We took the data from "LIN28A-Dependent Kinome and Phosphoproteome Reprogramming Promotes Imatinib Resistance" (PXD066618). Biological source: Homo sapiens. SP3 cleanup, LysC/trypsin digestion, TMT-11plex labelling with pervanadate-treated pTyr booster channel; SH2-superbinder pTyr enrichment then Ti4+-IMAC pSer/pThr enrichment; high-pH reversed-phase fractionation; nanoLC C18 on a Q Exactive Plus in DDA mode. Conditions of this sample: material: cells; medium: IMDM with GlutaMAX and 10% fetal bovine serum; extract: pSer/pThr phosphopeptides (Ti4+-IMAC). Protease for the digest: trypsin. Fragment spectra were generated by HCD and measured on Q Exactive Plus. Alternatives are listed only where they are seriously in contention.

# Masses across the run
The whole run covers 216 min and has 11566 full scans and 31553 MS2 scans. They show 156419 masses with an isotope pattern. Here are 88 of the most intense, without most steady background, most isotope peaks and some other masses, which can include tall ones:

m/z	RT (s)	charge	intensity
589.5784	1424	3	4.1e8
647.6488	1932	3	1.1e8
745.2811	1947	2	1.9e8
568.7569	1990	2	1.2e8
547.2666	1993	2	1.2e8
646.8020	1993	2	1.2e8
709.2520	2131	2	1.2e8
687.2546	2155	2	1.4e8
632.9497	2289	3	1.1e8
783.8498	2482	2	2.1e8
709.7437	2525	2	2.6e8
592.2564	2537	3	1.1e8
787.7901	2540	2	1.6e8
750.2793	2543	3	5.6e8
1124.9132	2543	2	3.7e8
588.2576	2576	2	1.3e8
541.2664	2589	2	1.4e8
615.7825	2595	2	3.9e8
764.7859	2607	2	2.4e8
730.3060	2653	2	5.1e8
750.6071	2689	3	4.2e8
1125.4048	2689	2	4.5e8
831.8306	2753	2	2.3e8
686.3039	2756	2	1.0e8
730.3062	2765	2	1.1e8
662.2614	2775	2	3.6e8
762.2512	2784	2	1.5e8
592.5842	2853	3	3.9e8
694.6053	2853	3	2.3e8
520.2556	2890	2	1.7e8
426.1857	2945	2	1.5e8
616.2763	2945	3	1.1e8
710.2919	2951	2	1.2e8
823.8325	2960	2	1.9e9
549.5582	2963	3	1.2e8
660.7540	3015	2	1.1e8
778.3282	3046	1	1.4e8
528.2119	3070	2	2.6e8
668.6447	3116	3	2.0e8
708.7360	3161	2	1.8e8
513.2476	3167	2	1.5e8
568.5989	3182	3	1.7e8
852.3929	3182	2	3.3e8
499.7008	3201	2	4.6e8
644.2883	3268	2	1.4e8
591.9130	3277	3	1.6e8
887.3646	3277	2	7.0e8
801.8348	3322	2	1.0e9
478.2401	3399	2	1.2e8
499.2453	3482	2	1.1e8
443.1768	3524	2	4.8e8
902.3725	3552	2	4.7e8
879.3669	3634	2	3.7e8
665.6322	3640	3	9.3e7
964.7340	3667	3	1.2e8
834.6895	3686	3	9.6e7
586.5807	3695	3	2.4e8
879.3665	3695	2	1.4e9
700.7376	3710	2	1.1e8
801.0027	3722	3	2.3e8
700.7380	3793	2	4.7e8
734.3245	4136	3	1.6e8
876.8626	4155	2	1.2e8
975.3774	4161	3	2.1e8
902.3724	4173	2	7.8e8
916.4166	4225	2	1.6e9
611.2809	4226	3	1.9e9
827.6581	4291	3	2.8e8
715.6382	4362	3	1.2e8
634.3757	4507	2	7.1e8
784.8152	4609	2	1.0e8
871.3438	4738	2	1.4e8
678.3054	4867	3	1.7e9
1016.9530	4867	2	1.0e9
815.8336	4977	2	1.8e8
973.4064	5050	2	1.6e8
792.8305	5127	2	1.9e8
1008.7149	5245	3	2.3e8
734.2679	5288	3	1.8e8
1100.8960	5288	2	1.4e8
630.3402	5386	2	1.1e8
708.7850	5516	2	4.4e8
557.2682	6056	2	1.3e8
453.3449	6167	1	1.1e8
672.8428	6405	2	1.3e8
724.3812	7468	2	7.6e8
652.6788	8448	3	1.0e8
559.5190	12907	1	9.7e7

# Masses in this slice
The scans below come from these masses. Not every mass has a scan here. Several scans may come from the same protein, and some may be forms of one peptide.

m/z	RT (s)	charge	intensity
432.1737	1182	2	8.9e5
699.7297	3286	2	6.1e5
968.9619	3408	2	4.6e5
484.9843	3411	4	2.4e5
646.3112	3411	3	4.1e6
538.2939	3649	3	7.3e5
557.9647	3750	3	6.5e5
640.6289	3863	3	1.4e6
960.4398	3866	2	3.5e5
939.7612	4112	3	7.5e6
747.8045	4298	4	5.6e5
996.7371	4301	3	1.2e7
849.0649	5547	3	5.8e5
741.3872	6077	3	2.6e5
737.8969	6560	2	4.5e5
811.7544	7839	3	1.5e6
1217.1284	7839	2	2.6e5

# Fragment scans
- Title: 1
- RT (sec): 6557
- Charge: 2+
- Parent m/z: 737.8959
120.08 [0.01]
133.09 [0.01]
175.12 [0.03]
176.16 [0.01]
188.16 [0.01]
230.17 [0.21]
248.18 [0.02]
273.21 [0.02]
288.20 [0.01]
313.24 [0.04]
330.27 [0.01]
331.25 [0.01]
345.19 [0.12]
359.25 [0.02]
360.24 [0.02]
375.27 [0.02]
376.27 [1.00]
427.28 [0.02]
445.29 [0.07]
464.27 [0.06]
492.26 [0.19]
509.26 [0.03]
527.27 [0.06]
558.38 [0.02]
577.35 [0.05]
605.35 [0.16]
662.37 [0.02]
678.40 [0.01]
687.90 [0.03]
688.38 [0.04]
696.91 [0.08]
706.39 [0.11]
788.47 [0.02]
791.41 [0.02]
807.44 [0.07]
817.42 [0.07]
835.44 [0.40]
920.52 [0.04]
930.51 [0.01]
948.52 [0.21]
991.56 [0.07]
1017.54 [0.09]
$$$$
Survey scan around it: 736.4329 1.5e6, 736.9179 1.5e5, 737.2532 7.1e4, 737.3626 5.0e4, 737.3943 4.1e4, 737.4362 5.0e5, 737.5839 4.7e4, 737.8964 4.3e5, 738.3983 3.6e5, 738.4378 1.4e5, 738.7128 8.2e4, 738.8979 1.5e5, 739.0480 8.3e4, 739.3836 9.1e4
Potential peptides:
1) (tmt)-DFITEIC(triox)K(tmt), good
Annotated peaks: y1 at 376.27, b5 at 835.44, b6 at 948.52, intact tag at 230.17, b2 at 492.26, b3 at 605.35, b1 at 345.19, b4 at 706.39, a5 at 807.44, b5-H2O at 817.42, y2 at 527.27, a2 at 464.27, a3 at 577.35, a6 at 920.52, b4-H2O at 688.38, y2-H2O at 509.26, y1-NH3 at 359.25, b6-H2O at 930.51, a4 at 678.40, imm F at 120.08

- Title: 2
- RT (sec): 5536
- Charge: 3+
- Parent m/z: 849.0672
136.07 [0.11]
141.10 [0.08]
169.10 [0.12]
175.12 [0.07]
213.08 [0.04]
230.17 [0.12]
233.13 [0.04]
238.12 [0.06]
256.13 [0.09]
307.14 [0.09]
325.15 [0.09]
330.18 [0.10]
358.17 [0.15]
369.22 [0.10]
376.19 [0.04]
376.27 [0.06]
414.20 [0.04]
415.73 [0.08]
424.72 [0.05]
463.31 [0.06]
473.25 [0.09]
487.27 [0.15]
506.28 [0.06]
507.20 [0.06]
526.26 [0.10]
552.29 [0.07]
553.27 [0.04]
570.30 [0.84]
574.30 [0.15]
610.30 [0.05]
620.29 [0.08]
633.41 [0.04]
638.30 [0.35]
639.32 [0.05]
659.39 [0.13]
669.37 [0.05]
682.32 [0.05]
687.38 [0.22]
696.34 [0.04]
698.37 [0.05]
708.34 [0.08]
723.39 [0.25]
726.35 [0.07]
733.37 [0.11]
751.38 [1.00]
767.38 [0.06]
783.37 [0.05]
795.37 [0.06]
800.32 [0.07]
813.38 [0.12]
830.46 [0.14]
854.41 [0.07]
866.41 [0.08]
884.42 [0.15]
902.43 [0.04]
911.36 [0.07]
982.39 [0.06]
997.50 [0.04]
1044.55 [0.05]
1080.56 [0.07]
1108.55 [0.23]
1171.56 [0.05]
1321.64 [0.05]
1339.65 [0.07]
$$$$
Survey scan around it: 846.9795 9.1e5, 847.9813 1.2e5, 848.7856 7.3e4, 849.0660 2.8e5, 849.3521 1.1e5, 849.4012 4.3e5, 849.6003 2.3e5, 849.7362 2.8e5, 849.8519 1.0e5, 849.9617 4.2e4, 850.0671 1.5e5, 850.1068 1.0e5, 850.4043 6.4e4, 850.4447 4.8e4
Potential peptides:
1) (tmt)-SM(ox)SSIPPYPASSLASSS(ph)PPGSGR, good
Annotated peaks: b5 at 751.38, y6 at 570.30, b4 at 638.30, a5 at 723.39, b8 at 1108.55, b5-CH4SO at 687.38, int PPY at 358.17, y10-H3PO4 at 884.42, b3-CH4SO at 487.27, b4-CH4SO at 574.30, int PA at 169.10, y9-H3PO4 at 813.38, intact tag at 230.17, b5-H2O at 733.37, imm Y at 136.07, int PPYPA at 526.26, y5 at 473.25, int PAS at 256.13, b4-H2O at 620.29, int PA-CO at 141.10, y9 at 911.36, y15-H3PO4 at 1339.65, y1 at 175.12, y6-H2O at 552.29, y8-H3PO4 at 726.35, a8 at 1080.56, y10 at 982.39, int PAS-H2O at 238.12, y7-H3PO4 at 639.32, b8-CH4SO at 1044.55, a4 at 610.30, y13-H3PO4 at 1171.56, y11-H3PO4 at 997.50, y6-NH3 at 553.27, y4 at 376.19

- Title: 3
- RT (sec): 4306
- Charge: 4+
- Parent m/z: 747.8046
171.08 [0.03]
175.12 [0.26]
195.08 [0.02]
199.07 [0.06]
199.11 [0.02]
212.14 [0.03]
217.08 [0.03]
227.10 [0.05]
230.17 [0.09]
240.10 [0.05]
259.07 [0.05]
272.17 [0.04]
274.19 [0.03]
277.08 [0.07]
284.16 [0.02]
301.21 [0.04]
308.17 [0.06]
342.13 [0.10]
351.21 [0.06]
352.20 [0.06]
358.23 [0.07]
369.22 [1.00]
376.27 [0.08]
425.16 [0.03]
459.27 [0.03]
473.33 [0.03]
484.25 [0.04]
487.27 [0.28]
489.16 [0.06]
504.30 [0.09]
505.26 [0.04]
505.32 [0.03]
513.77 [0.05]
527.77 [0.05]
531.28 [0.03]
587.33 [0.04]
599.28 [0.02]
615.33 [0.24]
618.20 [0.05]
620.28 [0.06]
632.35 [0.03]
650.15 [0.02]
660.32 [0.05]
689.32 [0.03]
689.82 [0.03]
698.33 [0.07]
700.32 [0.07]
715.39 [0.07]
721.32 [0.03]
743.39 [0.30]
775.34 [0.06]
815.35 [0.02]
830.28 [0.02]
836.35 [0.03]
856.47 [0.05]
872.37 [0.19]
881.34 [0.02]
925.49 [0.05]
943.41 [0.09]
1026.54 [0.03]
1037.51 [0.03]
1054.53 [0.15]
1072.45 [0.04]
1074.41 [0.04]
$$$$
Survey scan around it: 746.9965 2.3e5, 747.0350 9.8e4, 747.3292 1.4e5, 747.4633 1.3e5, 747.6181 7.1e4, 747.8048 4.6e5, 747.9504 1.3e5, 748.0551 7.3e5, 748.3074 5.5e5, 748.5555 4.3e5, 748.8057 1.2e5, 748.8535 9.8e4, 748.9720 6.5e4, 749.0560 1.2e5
Potential peptides:
1) (tmt)-AGEQQLS(ph)EPEDM(ox)EM(ox)EAGDTDDPPR, firm
Annotated peaks: y3 at 369.22, b5 at 743.39, b3 at 487.27, y1 at 175.12, b4 at 615.33, y8 at 872.37, b8-H3PO4 at 1054.53, int PED at 342.13, intact tag at 230.17, y9 at 943.41, y6 at 700.32, b2 at 358.23, a5 at 715.39, int M(ox)E at 277.08, y3-H2O at 351.21, int DT-H2O at 199.07, int PEDM(ox) at 489.16, y3-NH3 at 352.20, b6 at 856.47, int M(ox)E-H2O at 259.07, b7-H3PO4 at 925.49, int PEDM(ox)E at 618.20, int EP at 227.10, y10 at 1072.45, y2 at 272.17, y4 at 484.25, b1 at 301.21, a4 at 587.33, y19-H3PO4²⁺ at 1074.41, int DT at 217.08, a3 at 459.27, int DDPP at 425.16, int EP-CO at 199.11, y7 at 815.35, y5 at 599.28

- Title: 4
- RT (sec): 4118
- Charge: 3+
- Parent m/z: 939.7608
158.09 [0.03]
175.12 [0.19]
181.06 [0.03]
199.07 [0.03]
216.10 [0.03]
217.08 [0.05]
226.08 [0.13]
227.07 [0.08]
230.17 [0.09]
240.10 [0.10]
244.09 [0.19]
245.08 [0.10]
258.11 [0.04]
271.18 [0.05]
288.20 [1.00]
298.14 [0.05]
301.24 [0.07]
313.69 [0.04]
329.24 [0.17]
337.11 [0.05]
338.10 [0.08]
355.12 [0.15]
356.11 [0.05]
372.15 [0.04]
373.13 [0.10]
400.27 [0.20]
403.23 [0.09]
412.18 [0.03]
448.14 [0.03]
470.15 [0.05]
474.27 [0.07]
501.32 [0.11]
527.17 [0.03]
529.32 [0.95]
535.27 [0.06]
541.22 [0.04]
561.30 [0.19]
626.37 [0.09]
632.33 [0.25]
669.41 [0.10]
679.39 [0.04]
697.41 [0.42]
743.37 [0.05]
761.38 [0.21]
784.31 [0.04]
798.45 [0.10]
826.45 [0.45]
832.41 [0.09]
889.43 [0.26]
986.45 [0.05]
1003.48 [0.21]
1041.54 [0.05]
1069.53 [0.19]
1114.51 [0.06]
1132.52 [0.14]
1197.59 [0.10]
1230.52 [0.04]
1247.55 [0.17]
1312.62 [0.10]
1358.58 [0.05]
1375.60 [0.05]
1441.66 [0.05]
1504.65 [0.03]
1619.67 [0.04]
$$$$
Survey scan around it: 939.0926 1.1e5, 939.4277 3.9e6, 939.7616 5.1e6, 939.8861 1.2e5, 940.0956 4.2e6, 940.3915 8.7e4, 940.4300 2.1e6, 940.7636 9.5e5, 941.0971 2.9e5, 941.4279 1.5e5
Potential peptides: unidentified

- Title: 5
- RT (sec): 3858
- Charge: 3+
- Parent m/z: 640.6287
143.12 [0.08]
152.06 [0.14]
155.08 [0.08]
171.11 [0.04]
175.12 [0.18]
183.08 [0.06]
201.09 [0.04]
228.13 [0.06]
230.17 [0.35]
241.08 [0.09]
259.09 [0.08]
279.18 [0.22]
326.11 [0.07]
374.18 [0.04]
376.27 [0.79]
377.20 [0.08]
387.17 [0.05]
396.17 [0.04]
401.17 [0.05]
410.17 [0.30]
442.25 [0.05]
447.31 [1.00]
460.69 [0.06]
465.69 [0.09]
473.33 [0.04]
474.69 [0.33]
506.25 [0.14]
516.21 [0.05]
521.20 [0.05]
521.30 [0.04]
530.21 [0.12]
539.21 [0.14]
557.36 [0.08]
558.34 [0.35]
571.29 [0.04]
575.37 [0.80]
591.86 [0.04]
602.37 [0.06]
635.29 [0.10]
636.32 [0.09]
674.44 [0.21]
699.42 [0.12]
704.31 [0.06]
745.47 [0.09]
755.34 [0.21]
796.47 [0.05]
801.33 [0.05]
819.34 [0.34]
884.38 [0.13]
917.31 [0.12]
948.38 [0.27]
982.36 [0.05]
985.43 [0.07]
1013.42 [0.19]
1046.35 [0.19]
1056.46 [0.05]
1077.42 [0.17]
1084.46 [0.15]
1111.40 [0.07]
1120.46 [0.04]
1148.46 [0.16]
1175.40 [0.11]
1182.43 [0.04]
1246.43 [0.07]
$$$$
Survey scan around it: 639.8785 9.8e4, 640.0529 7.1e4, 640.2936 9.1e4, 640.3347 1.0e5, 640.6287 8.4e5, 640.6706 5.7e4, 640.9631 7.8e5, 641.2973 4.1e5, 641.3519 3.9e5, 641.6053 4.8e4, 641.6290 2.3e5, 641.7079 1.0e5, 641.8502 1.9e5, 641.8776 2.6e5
Potential peptides:
1) (tmt)-M(ox)EES(ph)DEEAVQAK(tmt), firm
Annotated peaks: y2 at 447.31, y3 at 575.37, y1 at 376.27, y3-NH3 at 558.34, intact tag at 230.17, b5-H3PO4 at 819.34, b6-H3PO4 at 948.38, y4 at 674.44, b6 at 1046.35, b7-H3PO4 at 1077.42, b8-H3PO4 at 1148.46, b2 at 506.25, b5 at 917.31, b7 at 1175.40, b3 at 635.29, int EE-H2O at 241.08, y5 at 745.47, int EE at 259.09, int AV-CO at 143.12, b1 at 377.20, y3-H2O at 557.36, b8 at 1246.43, b7-CH4SO at 1111.40, int VQ at 228.13, b4-H3PO4 at 704.31, int EA-H2O at 183.08, b2-CH4SO at 442.25, b6-CH4SO at 982.36, int EA at 201.09, b8-CH4SO at 1182.43, b3-CH4SO at 571.29, int AV at 171.11

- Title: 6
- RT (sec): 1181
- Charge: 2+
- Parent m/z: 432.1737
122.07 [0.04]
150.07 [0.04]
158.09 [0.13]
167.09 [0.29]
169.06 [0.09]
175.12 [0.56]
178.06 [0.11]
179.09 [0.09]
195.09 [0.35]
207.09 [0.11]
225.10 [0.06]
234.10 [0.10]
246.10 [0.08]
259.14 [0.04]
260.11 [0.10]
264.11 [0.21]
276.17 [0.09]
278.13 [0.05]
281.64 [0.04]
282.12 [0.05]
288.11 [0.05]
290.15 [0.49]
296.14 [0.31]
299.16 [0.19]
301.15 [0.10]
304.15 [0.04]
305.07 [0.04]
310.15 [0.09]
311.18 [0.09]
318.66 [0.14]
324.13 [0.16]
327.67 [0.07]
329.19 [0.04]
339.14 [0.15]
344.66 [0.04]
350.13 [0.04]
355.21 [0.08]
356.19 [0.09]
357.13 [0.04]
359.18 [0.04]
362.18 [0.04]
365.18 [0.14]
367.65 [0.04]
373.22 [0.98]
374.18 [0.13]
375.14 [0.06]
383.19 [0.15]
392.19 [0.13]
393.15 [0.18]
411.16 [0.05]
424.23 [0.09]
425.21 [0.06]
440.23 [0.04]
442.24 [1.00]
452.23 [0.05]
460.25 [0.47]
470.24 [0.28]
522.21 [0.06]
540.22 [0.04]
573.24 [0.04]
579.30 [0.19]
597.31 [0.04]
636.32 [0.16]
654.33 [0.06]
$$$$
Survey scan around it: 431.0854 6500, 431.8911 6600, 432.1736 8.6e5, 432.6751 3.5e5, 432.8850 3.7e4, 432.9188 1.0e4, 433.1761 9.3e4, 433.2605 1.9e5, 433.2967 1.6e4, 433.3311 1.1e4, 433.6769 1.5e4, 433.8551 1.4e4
Potential peptides:
1) (ac)-SGHS(ph)PTR, firm
Annotated peaks: y4-H3PO4 at 442.24, y3 at 373.22, y1 at 175.12, y5-H3PO4²⁺ at 290.15, int GH at 195.09, a3 at 296.14, int GH-CO at 167.09, y5-H3PO4 at 579.30, b4-H3PO4 at 393.15, y6-H3PO4 at 636.32, b3 at 324.13, y5²⁺ at 339.14, precursor-H3PO4²⁺ at 383.19, y6-H3PO4²⁺ at 318.66, y1-NH3 at 158.09, b2-H2O at 169.06, y3-NH3 at 356.19, y2 at 276.17, y3-H2O at 355.21, y4-H2O at 522.21, y2-NH3 at 259.14, int HS(ph) at 305.07, y4 at 540.22, y6²⁺ at 367.65

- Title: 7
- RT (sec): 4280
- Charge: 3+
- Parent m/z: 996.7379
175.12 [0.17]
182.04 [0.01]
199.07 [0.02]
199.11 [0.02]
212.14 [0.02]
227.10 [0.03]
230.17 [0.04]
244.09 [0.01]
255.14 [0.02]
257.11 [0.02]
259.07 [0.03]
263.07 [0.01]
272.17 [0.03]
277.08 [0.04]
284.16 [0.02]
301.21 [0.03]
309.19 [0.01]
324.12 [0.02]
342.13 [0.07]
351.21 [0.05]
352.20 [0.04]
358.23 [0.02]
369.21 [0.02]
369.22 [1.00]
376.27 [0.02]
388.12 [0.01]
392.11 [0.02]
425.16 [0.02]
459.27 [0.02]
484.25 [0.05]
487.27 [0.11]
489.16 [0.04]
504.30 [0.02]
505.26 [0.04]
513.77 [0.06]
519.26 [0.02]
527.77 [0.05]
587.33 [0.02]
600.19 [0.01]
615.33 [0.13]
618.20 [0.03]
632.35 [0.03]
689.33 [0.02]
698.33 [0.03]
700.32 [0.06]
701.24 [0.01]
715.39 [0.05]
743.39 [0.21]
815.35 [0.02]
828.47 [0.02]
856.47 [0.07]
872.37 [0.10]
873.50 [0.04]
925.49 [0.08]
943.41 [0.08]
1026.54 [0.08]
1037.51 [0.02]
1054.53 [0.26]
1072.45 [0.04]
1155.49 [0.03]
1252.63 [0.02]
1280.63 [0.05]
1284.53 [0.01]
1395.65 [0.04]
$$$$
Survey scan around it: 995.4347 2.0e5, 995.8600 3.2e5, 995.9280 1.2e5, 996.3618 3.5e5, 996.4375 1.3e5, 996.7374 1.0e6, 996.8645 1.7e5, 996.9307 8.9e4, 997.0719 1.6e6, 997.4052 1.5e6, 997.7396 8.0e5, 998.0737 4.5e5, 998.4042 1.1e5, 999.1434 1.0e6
The same neutral mass as scan 3, at another charge and at about the same time. The peaks in common include that scan's y2, y3, y4, y6, y7, y8, y9 and y10.
Potential peptides:
1) (tmt)-AGEQQLS(ph)EPEDM(ox)EM(ox)EAGDTDDPPR, firm
Annotated peaks: y3 at 369.22, b8-H3PO4 at 1054.53, b5 at 743.39, y1 at 175.12, b4 at 615.33, b3 at 487.27, y8 at 872.37, b7-H3PO4 at 925.49, y9 at 943.41, b6 at 856.47, int PED at 342.13, y6 at 700.32, y3-H2O at 351.21, a5 at 715.39, y4 at 484.25, b10-H3PO4 at 1280.63, b11-H3PO4 at 1395.65, intact tag at 230.17, y10 at 1072.45, y3-NH3 at 352.20, int M(ox)E at 277.08, int PEDM(ox) at 489.16, y2 at 272.17, int PEDM(ox)E at 618.20, int EP at 227.10, int M(ox)E-H2O at 259.07, b1 at 301.21, y11-CH4SO at 1155.49, a4 at 587.33, int EP-CO at 199.11, b2 at 358.23, y7 at 815.35, a6 at 828.47, int EDM(ox) at 392.11, int DDPP at 425.16, y2-NH3 at 255.14, a3 at 459.27, int PED-H2O at 324.12, int AGD at 244.09, y12-CH4SO at 1284.53, int DM(ox) at 263.07

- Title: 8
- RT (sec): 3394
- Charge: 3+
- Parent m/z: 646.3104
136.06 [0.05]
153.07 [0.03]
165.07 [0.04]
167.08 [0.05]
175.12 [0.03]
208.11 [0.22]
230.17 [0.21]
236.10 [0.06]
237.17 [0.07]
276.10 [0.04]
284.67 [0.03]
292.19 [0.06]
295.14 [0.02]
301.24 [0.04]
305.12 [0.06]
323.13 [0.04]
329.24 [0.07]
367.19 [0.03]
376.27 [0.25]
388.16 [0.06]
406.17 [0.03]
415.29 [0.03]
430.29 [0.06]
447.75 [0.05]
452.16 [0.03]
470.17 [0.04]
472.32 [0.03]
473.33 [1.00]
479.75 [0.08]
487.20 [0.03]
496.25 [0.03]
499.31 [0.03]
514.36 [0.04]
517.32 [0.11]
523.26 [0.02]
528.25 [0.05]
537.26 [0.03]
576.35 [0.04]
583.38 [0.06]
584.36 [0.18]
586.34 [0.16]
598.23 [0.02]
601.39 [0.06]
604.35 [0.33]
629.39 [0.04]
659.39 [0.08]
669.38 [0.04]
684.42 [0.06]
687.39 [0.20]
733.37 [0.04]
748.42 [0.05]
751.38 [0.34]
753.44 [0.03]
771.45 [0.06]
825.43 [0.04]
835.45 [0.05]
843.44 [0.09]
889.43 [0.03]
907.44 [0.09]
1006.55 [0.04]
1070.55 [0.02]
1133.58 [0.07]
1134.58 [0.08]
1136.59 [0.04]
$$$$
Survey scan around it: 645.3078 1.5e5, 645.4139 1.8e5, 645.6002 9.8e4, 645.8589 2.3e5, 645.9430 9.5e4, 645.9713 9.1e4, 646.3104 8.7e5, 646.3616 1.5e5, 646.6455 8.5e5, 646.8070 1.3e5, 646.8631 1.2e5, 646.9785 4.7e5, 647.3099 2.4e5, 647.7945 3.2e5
Potential peptides:
1) (tmt)-VTSSM(ox)SS(ph)PSM(ox)QPK(tmt), good
2) (tmt)-VTSSM(ox)S(ph)SPSM(ox)QPK(tmt), speculative
The peaks do not settle the modification site.
Annotated peaks (first sequence): y2 at 473.33, b5 at 751.38, b4 at 604.35, y1 at 376.27, intact tag at 230.17, b5-CH4SO at 687.39, y3-NH3 at 584.36, b4-H2O at 586.34, b3 at 517.32, b7-H3PO4 at 907.44, b1 at 329.24, y2²⁺ at 237.17, y3 at 601.39, y5-CH4SO at 771.45, y4-CH4SO at 684.42, b2 at 430.29, y3-H2O at 583.38, y5 at 835.45, y4 at 748.42, b5-H2O at 733.37, a1 at 301.24, int M(ox)Q at 276.10, a4 at 576.35, b3-H2O at 499.31

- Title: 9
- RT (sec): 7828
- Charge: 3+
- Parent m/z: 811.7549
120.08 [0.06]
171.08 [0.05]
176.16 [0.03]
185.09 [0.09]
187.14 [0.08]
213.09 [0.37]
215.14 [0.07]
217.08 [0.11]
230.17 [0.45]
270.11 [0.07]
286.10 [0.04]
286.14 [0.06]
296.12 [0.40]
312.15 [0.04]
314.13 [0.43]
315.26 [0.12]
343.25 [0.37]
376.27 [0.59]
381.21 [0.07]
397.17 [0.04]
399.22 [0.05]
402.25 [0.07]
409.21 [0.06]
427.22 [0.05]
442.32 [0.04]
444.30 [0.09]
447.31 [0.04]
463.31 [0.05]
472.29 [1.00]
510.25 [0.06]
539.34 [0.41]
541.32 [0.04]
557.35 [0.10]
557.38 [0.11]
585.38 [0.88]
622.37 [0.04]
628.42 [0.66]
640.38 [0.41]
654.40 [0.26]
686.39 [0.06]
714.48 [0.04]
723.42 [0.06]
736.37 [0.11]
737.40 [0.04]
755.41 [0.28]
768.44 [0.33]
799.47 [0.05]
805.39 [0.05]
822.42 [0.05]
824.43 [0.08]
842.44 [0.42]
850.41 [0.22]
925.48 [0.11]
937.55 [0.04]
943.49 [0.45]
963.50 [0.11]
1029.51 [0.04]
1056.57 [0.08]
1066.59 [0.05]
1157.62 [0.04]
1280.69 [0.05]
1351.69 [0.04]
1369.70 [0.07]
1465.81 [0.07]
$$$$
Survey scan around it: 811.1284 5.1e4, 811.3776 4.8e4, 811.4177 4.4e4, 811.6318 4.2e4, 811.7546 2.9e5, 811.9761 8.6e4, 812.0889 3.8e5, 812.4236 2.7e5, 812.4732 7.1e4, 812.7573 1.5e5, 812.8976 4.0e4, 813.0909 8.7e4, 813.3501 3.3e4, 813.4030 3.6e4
Potential peptides:
1) (tmt)-LEIC(triox)NLTPDTLTSDTYK(tmt), good
Annotated peaks: b2 at 472.29, b3 at 585.38, y1 at 376.27, intact tag at 230.17, y6 at 943.49, int TPD at 314.13, y5 at 842.44, y2 at 539.34, y3 at 640.38, int TPD-H2O at 296.12, b1 at 343.25, int PD at 213.09, y4 at 755.41, b5 at 850.41, a1 at 315.26, b4 at 736.37, y6-H2O at 925.48, b6 at 963.50, int DT at 217.08, a3 at 557.38, a2 at 444.30, int PD-CO at 185.09, int LT-CO at 187.14, y5-H2O at 824.43, y7 at 1056.57, y10 at 1369.70, int LT at 215.14, a5 at 822.42, int LTPD at 427.22, y8 at 1157.62, y4-H2O at 737.40, y3-H2O at 622.37, y10-H2O at 1351.69

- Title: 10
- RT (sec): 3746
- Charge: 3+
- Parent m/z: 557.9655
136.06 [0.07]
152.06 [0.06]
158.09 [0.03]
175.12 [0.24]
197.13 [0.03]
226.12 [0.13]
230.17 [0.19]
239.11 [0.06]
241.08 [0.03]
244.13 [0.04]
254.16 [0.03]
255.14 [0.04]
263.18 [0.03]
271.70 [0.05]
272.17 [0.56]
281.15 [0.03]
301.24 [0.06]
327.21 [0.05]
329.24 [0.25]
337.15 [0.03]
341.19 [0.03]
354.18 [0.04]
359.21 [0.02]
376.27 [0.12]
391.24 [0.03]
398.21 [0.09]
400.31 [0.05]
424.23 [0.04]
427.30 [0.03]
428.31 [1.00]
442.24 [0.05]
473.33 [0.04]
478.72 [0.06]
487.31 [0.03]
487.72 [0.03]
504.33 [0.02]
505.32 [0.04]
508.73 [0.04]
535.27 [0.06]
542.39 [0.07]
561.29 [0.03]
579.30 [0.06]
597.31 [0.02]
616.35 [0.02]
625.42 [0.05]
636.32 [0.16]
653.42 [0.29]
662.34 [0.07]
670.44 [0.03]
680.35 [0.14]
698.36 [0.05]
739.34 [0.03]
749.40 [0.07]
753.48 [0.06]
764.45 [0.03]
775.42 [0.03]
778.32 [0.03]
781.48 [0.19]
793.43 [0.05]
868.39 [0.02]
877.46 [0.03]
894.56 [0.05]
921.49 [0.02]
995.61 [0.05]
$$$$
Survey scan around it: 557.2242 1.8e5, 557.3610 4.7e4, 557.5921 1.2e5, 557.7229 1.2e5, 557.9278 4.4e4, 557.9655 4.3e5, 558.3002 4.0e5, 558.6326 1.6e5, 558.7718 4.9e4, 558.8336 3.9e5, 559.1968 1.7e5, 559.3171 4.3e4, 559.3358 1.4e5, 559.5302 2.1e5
Potential peptides:
1) (tmt)-VVPQQITHTS(ph)PR, firm
Annotated peaks: b2 at 428.31, y2 at 272.17, b4 at 653.42, b1 at 329.24, y1 at 175.12, intact tag at 230.17, b5 at 781.48, y6-H3PO4 at 680.35, int PQ at 226.12, int TH at 239.11, a5 at 753.48, a1 at 301.24, y5-H3PO4 at 579.30, a2 at 400.31, y7-H3PO4 at 793.43, b6 at 894.56, y4-H3PO4 at 442.24, a4 at 625.42, b7 at 995.61, int PQQ at 354.18, y2-NH3 at 255.14, b5-NH3 at 764.45, y3-H3PO4 at 341.19, y1-NH3 at 158.09, int VP at 197.13, y2-H2O at 254.16, y6 at 778.32, y8-H3PO4 at 921.49

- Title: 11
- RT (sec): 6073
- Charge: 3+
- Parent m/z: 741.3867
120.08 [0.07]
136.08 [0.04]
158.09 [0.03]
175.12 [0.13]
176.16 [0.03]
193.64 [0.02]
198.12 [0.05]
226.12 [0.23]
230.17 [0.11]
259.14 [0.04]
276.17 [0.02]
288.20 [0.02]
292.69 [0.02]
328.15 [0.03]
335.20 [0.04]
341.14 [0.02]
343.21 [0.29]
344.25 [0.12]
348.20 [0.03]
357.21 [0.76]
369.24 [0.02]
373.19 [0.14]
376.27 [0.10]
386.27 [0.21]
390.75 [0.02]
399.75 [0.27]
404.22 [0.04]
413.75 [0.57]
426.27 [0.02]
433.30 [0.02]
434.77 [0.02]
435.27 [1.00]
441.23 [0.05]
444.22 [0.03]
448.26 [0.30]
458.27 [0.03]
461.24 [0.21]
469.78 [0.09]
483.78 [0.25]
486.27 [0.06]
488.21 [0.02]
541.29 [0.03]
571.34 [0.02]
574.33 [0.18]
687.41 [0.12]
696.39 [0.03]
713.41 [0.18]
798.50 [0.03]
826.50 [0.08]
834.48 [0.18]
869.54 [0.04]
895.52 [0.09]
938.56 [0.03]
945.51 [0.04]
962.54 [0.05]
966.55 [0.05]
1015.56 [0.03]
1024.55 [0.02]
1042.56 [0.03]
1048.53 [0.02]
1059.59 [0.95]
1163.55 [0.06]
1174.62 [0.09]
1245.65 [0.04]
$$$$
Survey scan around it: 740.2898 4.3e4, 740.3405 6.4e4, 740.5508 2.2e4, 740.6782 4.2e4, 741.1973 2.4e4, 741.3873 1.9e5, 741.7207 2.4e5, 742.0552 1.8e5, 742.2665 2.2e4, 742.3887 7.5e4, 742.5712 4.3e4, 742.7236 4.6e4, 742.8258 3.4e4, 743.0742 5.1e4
Potential peptides:
1) (tmt)-RPTEIC(triox)ADPQFIIGGATR, good
Annotated peaks: y10 at 1059.59, b4²⁺ at 357.21, b5²⁺ at 413.75, int PQ at 226.12, b1 at 386.27, y5 at 461.24, y6 at 574.33, b4 at 713.41, y8 at 834.48, int PQF at 373.19, y1 at 175.12, y7 at 687.41, intact tag at 230.17, y11 at 1174.62, b5 at 826.50, imm F at 120.08, b8 at 1163.55, int PQFI at 486.27, y9 at 962.54, int PQ-CO at 198.12, int PTEI at 441.23, y12 at 1245.65, y9-NH3 at 945.51, y2-NH3 at 259.14, y4 at 404.22, b4-NH3 at 696.39, y10-NH3 at 1042.56, int PTE at 328.15, y1-NH3 at 158.09, a5 at 798.50, b4-H2O²⁺ at 348.20, y5-NH3 at 444.22, b3²⁺ at 292.69, int DPQF at 488.21, b1²⁺ at 193.64, b7 at 1048.53, int DPQ at 341.14, y2 at 276.17

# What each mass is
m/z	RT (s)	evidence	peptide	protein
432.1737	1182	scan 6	(ac)-SGHS(ph)PTR	DNPEP
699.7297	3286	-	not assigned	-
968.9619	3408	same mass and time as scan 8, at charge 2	(tmt)-VTSSM(ox)SS(ph)PSM(ox)QPK(tmt) (site uncertain)	PPFIA1
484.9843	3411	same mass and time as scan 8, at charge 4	(tmt)-VTSSM(ox)SS(ph)PSM(ox)QPK(tmt) (site uncertain)	PPFIA1
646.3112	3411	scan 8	(tmt)-VTSSM(ox)SS(ph)PSM(ox)QPK(tmt) (site uncertain)	PPFIA1
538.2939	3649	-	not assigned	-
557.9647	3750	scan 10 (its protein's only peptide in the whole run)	(tmt)-VVPQQITHTS(ph)PR	SAP130 (rests on one peptide)
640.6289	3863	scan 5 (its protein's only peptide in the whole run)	(tmt)-M(ox)EES(ph)DEEAVQAK(tmt)	KDM2A (rests on one peptide)
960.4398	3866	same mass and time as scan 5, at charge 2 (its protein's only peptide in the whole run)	(tmt)-M(ox)EES(ph)DEEAVQAK(tmt)	KDM2A (rests on one peptide)
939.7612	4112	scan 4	not assigned	-
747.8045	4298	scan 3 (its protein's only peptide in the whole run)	(tmt)-AGEQQLS(ph)EPEDM(ox)EM(ox)EAGDTDDPPR	USP7 (rests on one peptide)
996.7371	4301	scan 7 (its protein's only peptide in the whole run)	(tmt)-AGEQQLS(ph)EPEDM(ox)EM(ox)EAGDTDDPPR	USP7 (rests on one peptide)
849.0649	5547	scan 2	(tmt)-SM(ox)SSIPPYPASSLASSS(ph)PPGSGR	PPFIA1
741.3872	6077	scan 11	(tmt)-RPTEIC(triox)ADPQFIIGGATR	CAPN2
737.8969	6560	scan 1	(tmt)-DFITEIC(triox)K(tmt)	PNPT1
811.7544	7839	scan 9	(tmt)-LEIC(triox)NLTPDTLTSDTYK(tmt)	CAPN2
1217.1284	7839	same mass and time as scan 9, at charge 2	(tmt)-LEIC(triox)NLTPDTLTSDTYK(tmt)	CAPN2

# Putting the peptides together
- Scans 2 and 8: 2 peptides of Liprin-alpha-1 (PPFIA1, Q13136). These scans cover residues 677-699 and 1166-1178 of its 1202 residues.
- Scans 9 and 11: 2 peptides of Calpain-2 catalytic subunit (CAPN2, P17655). These scans cover residues 77-94 and 338-354 of its 700 residues.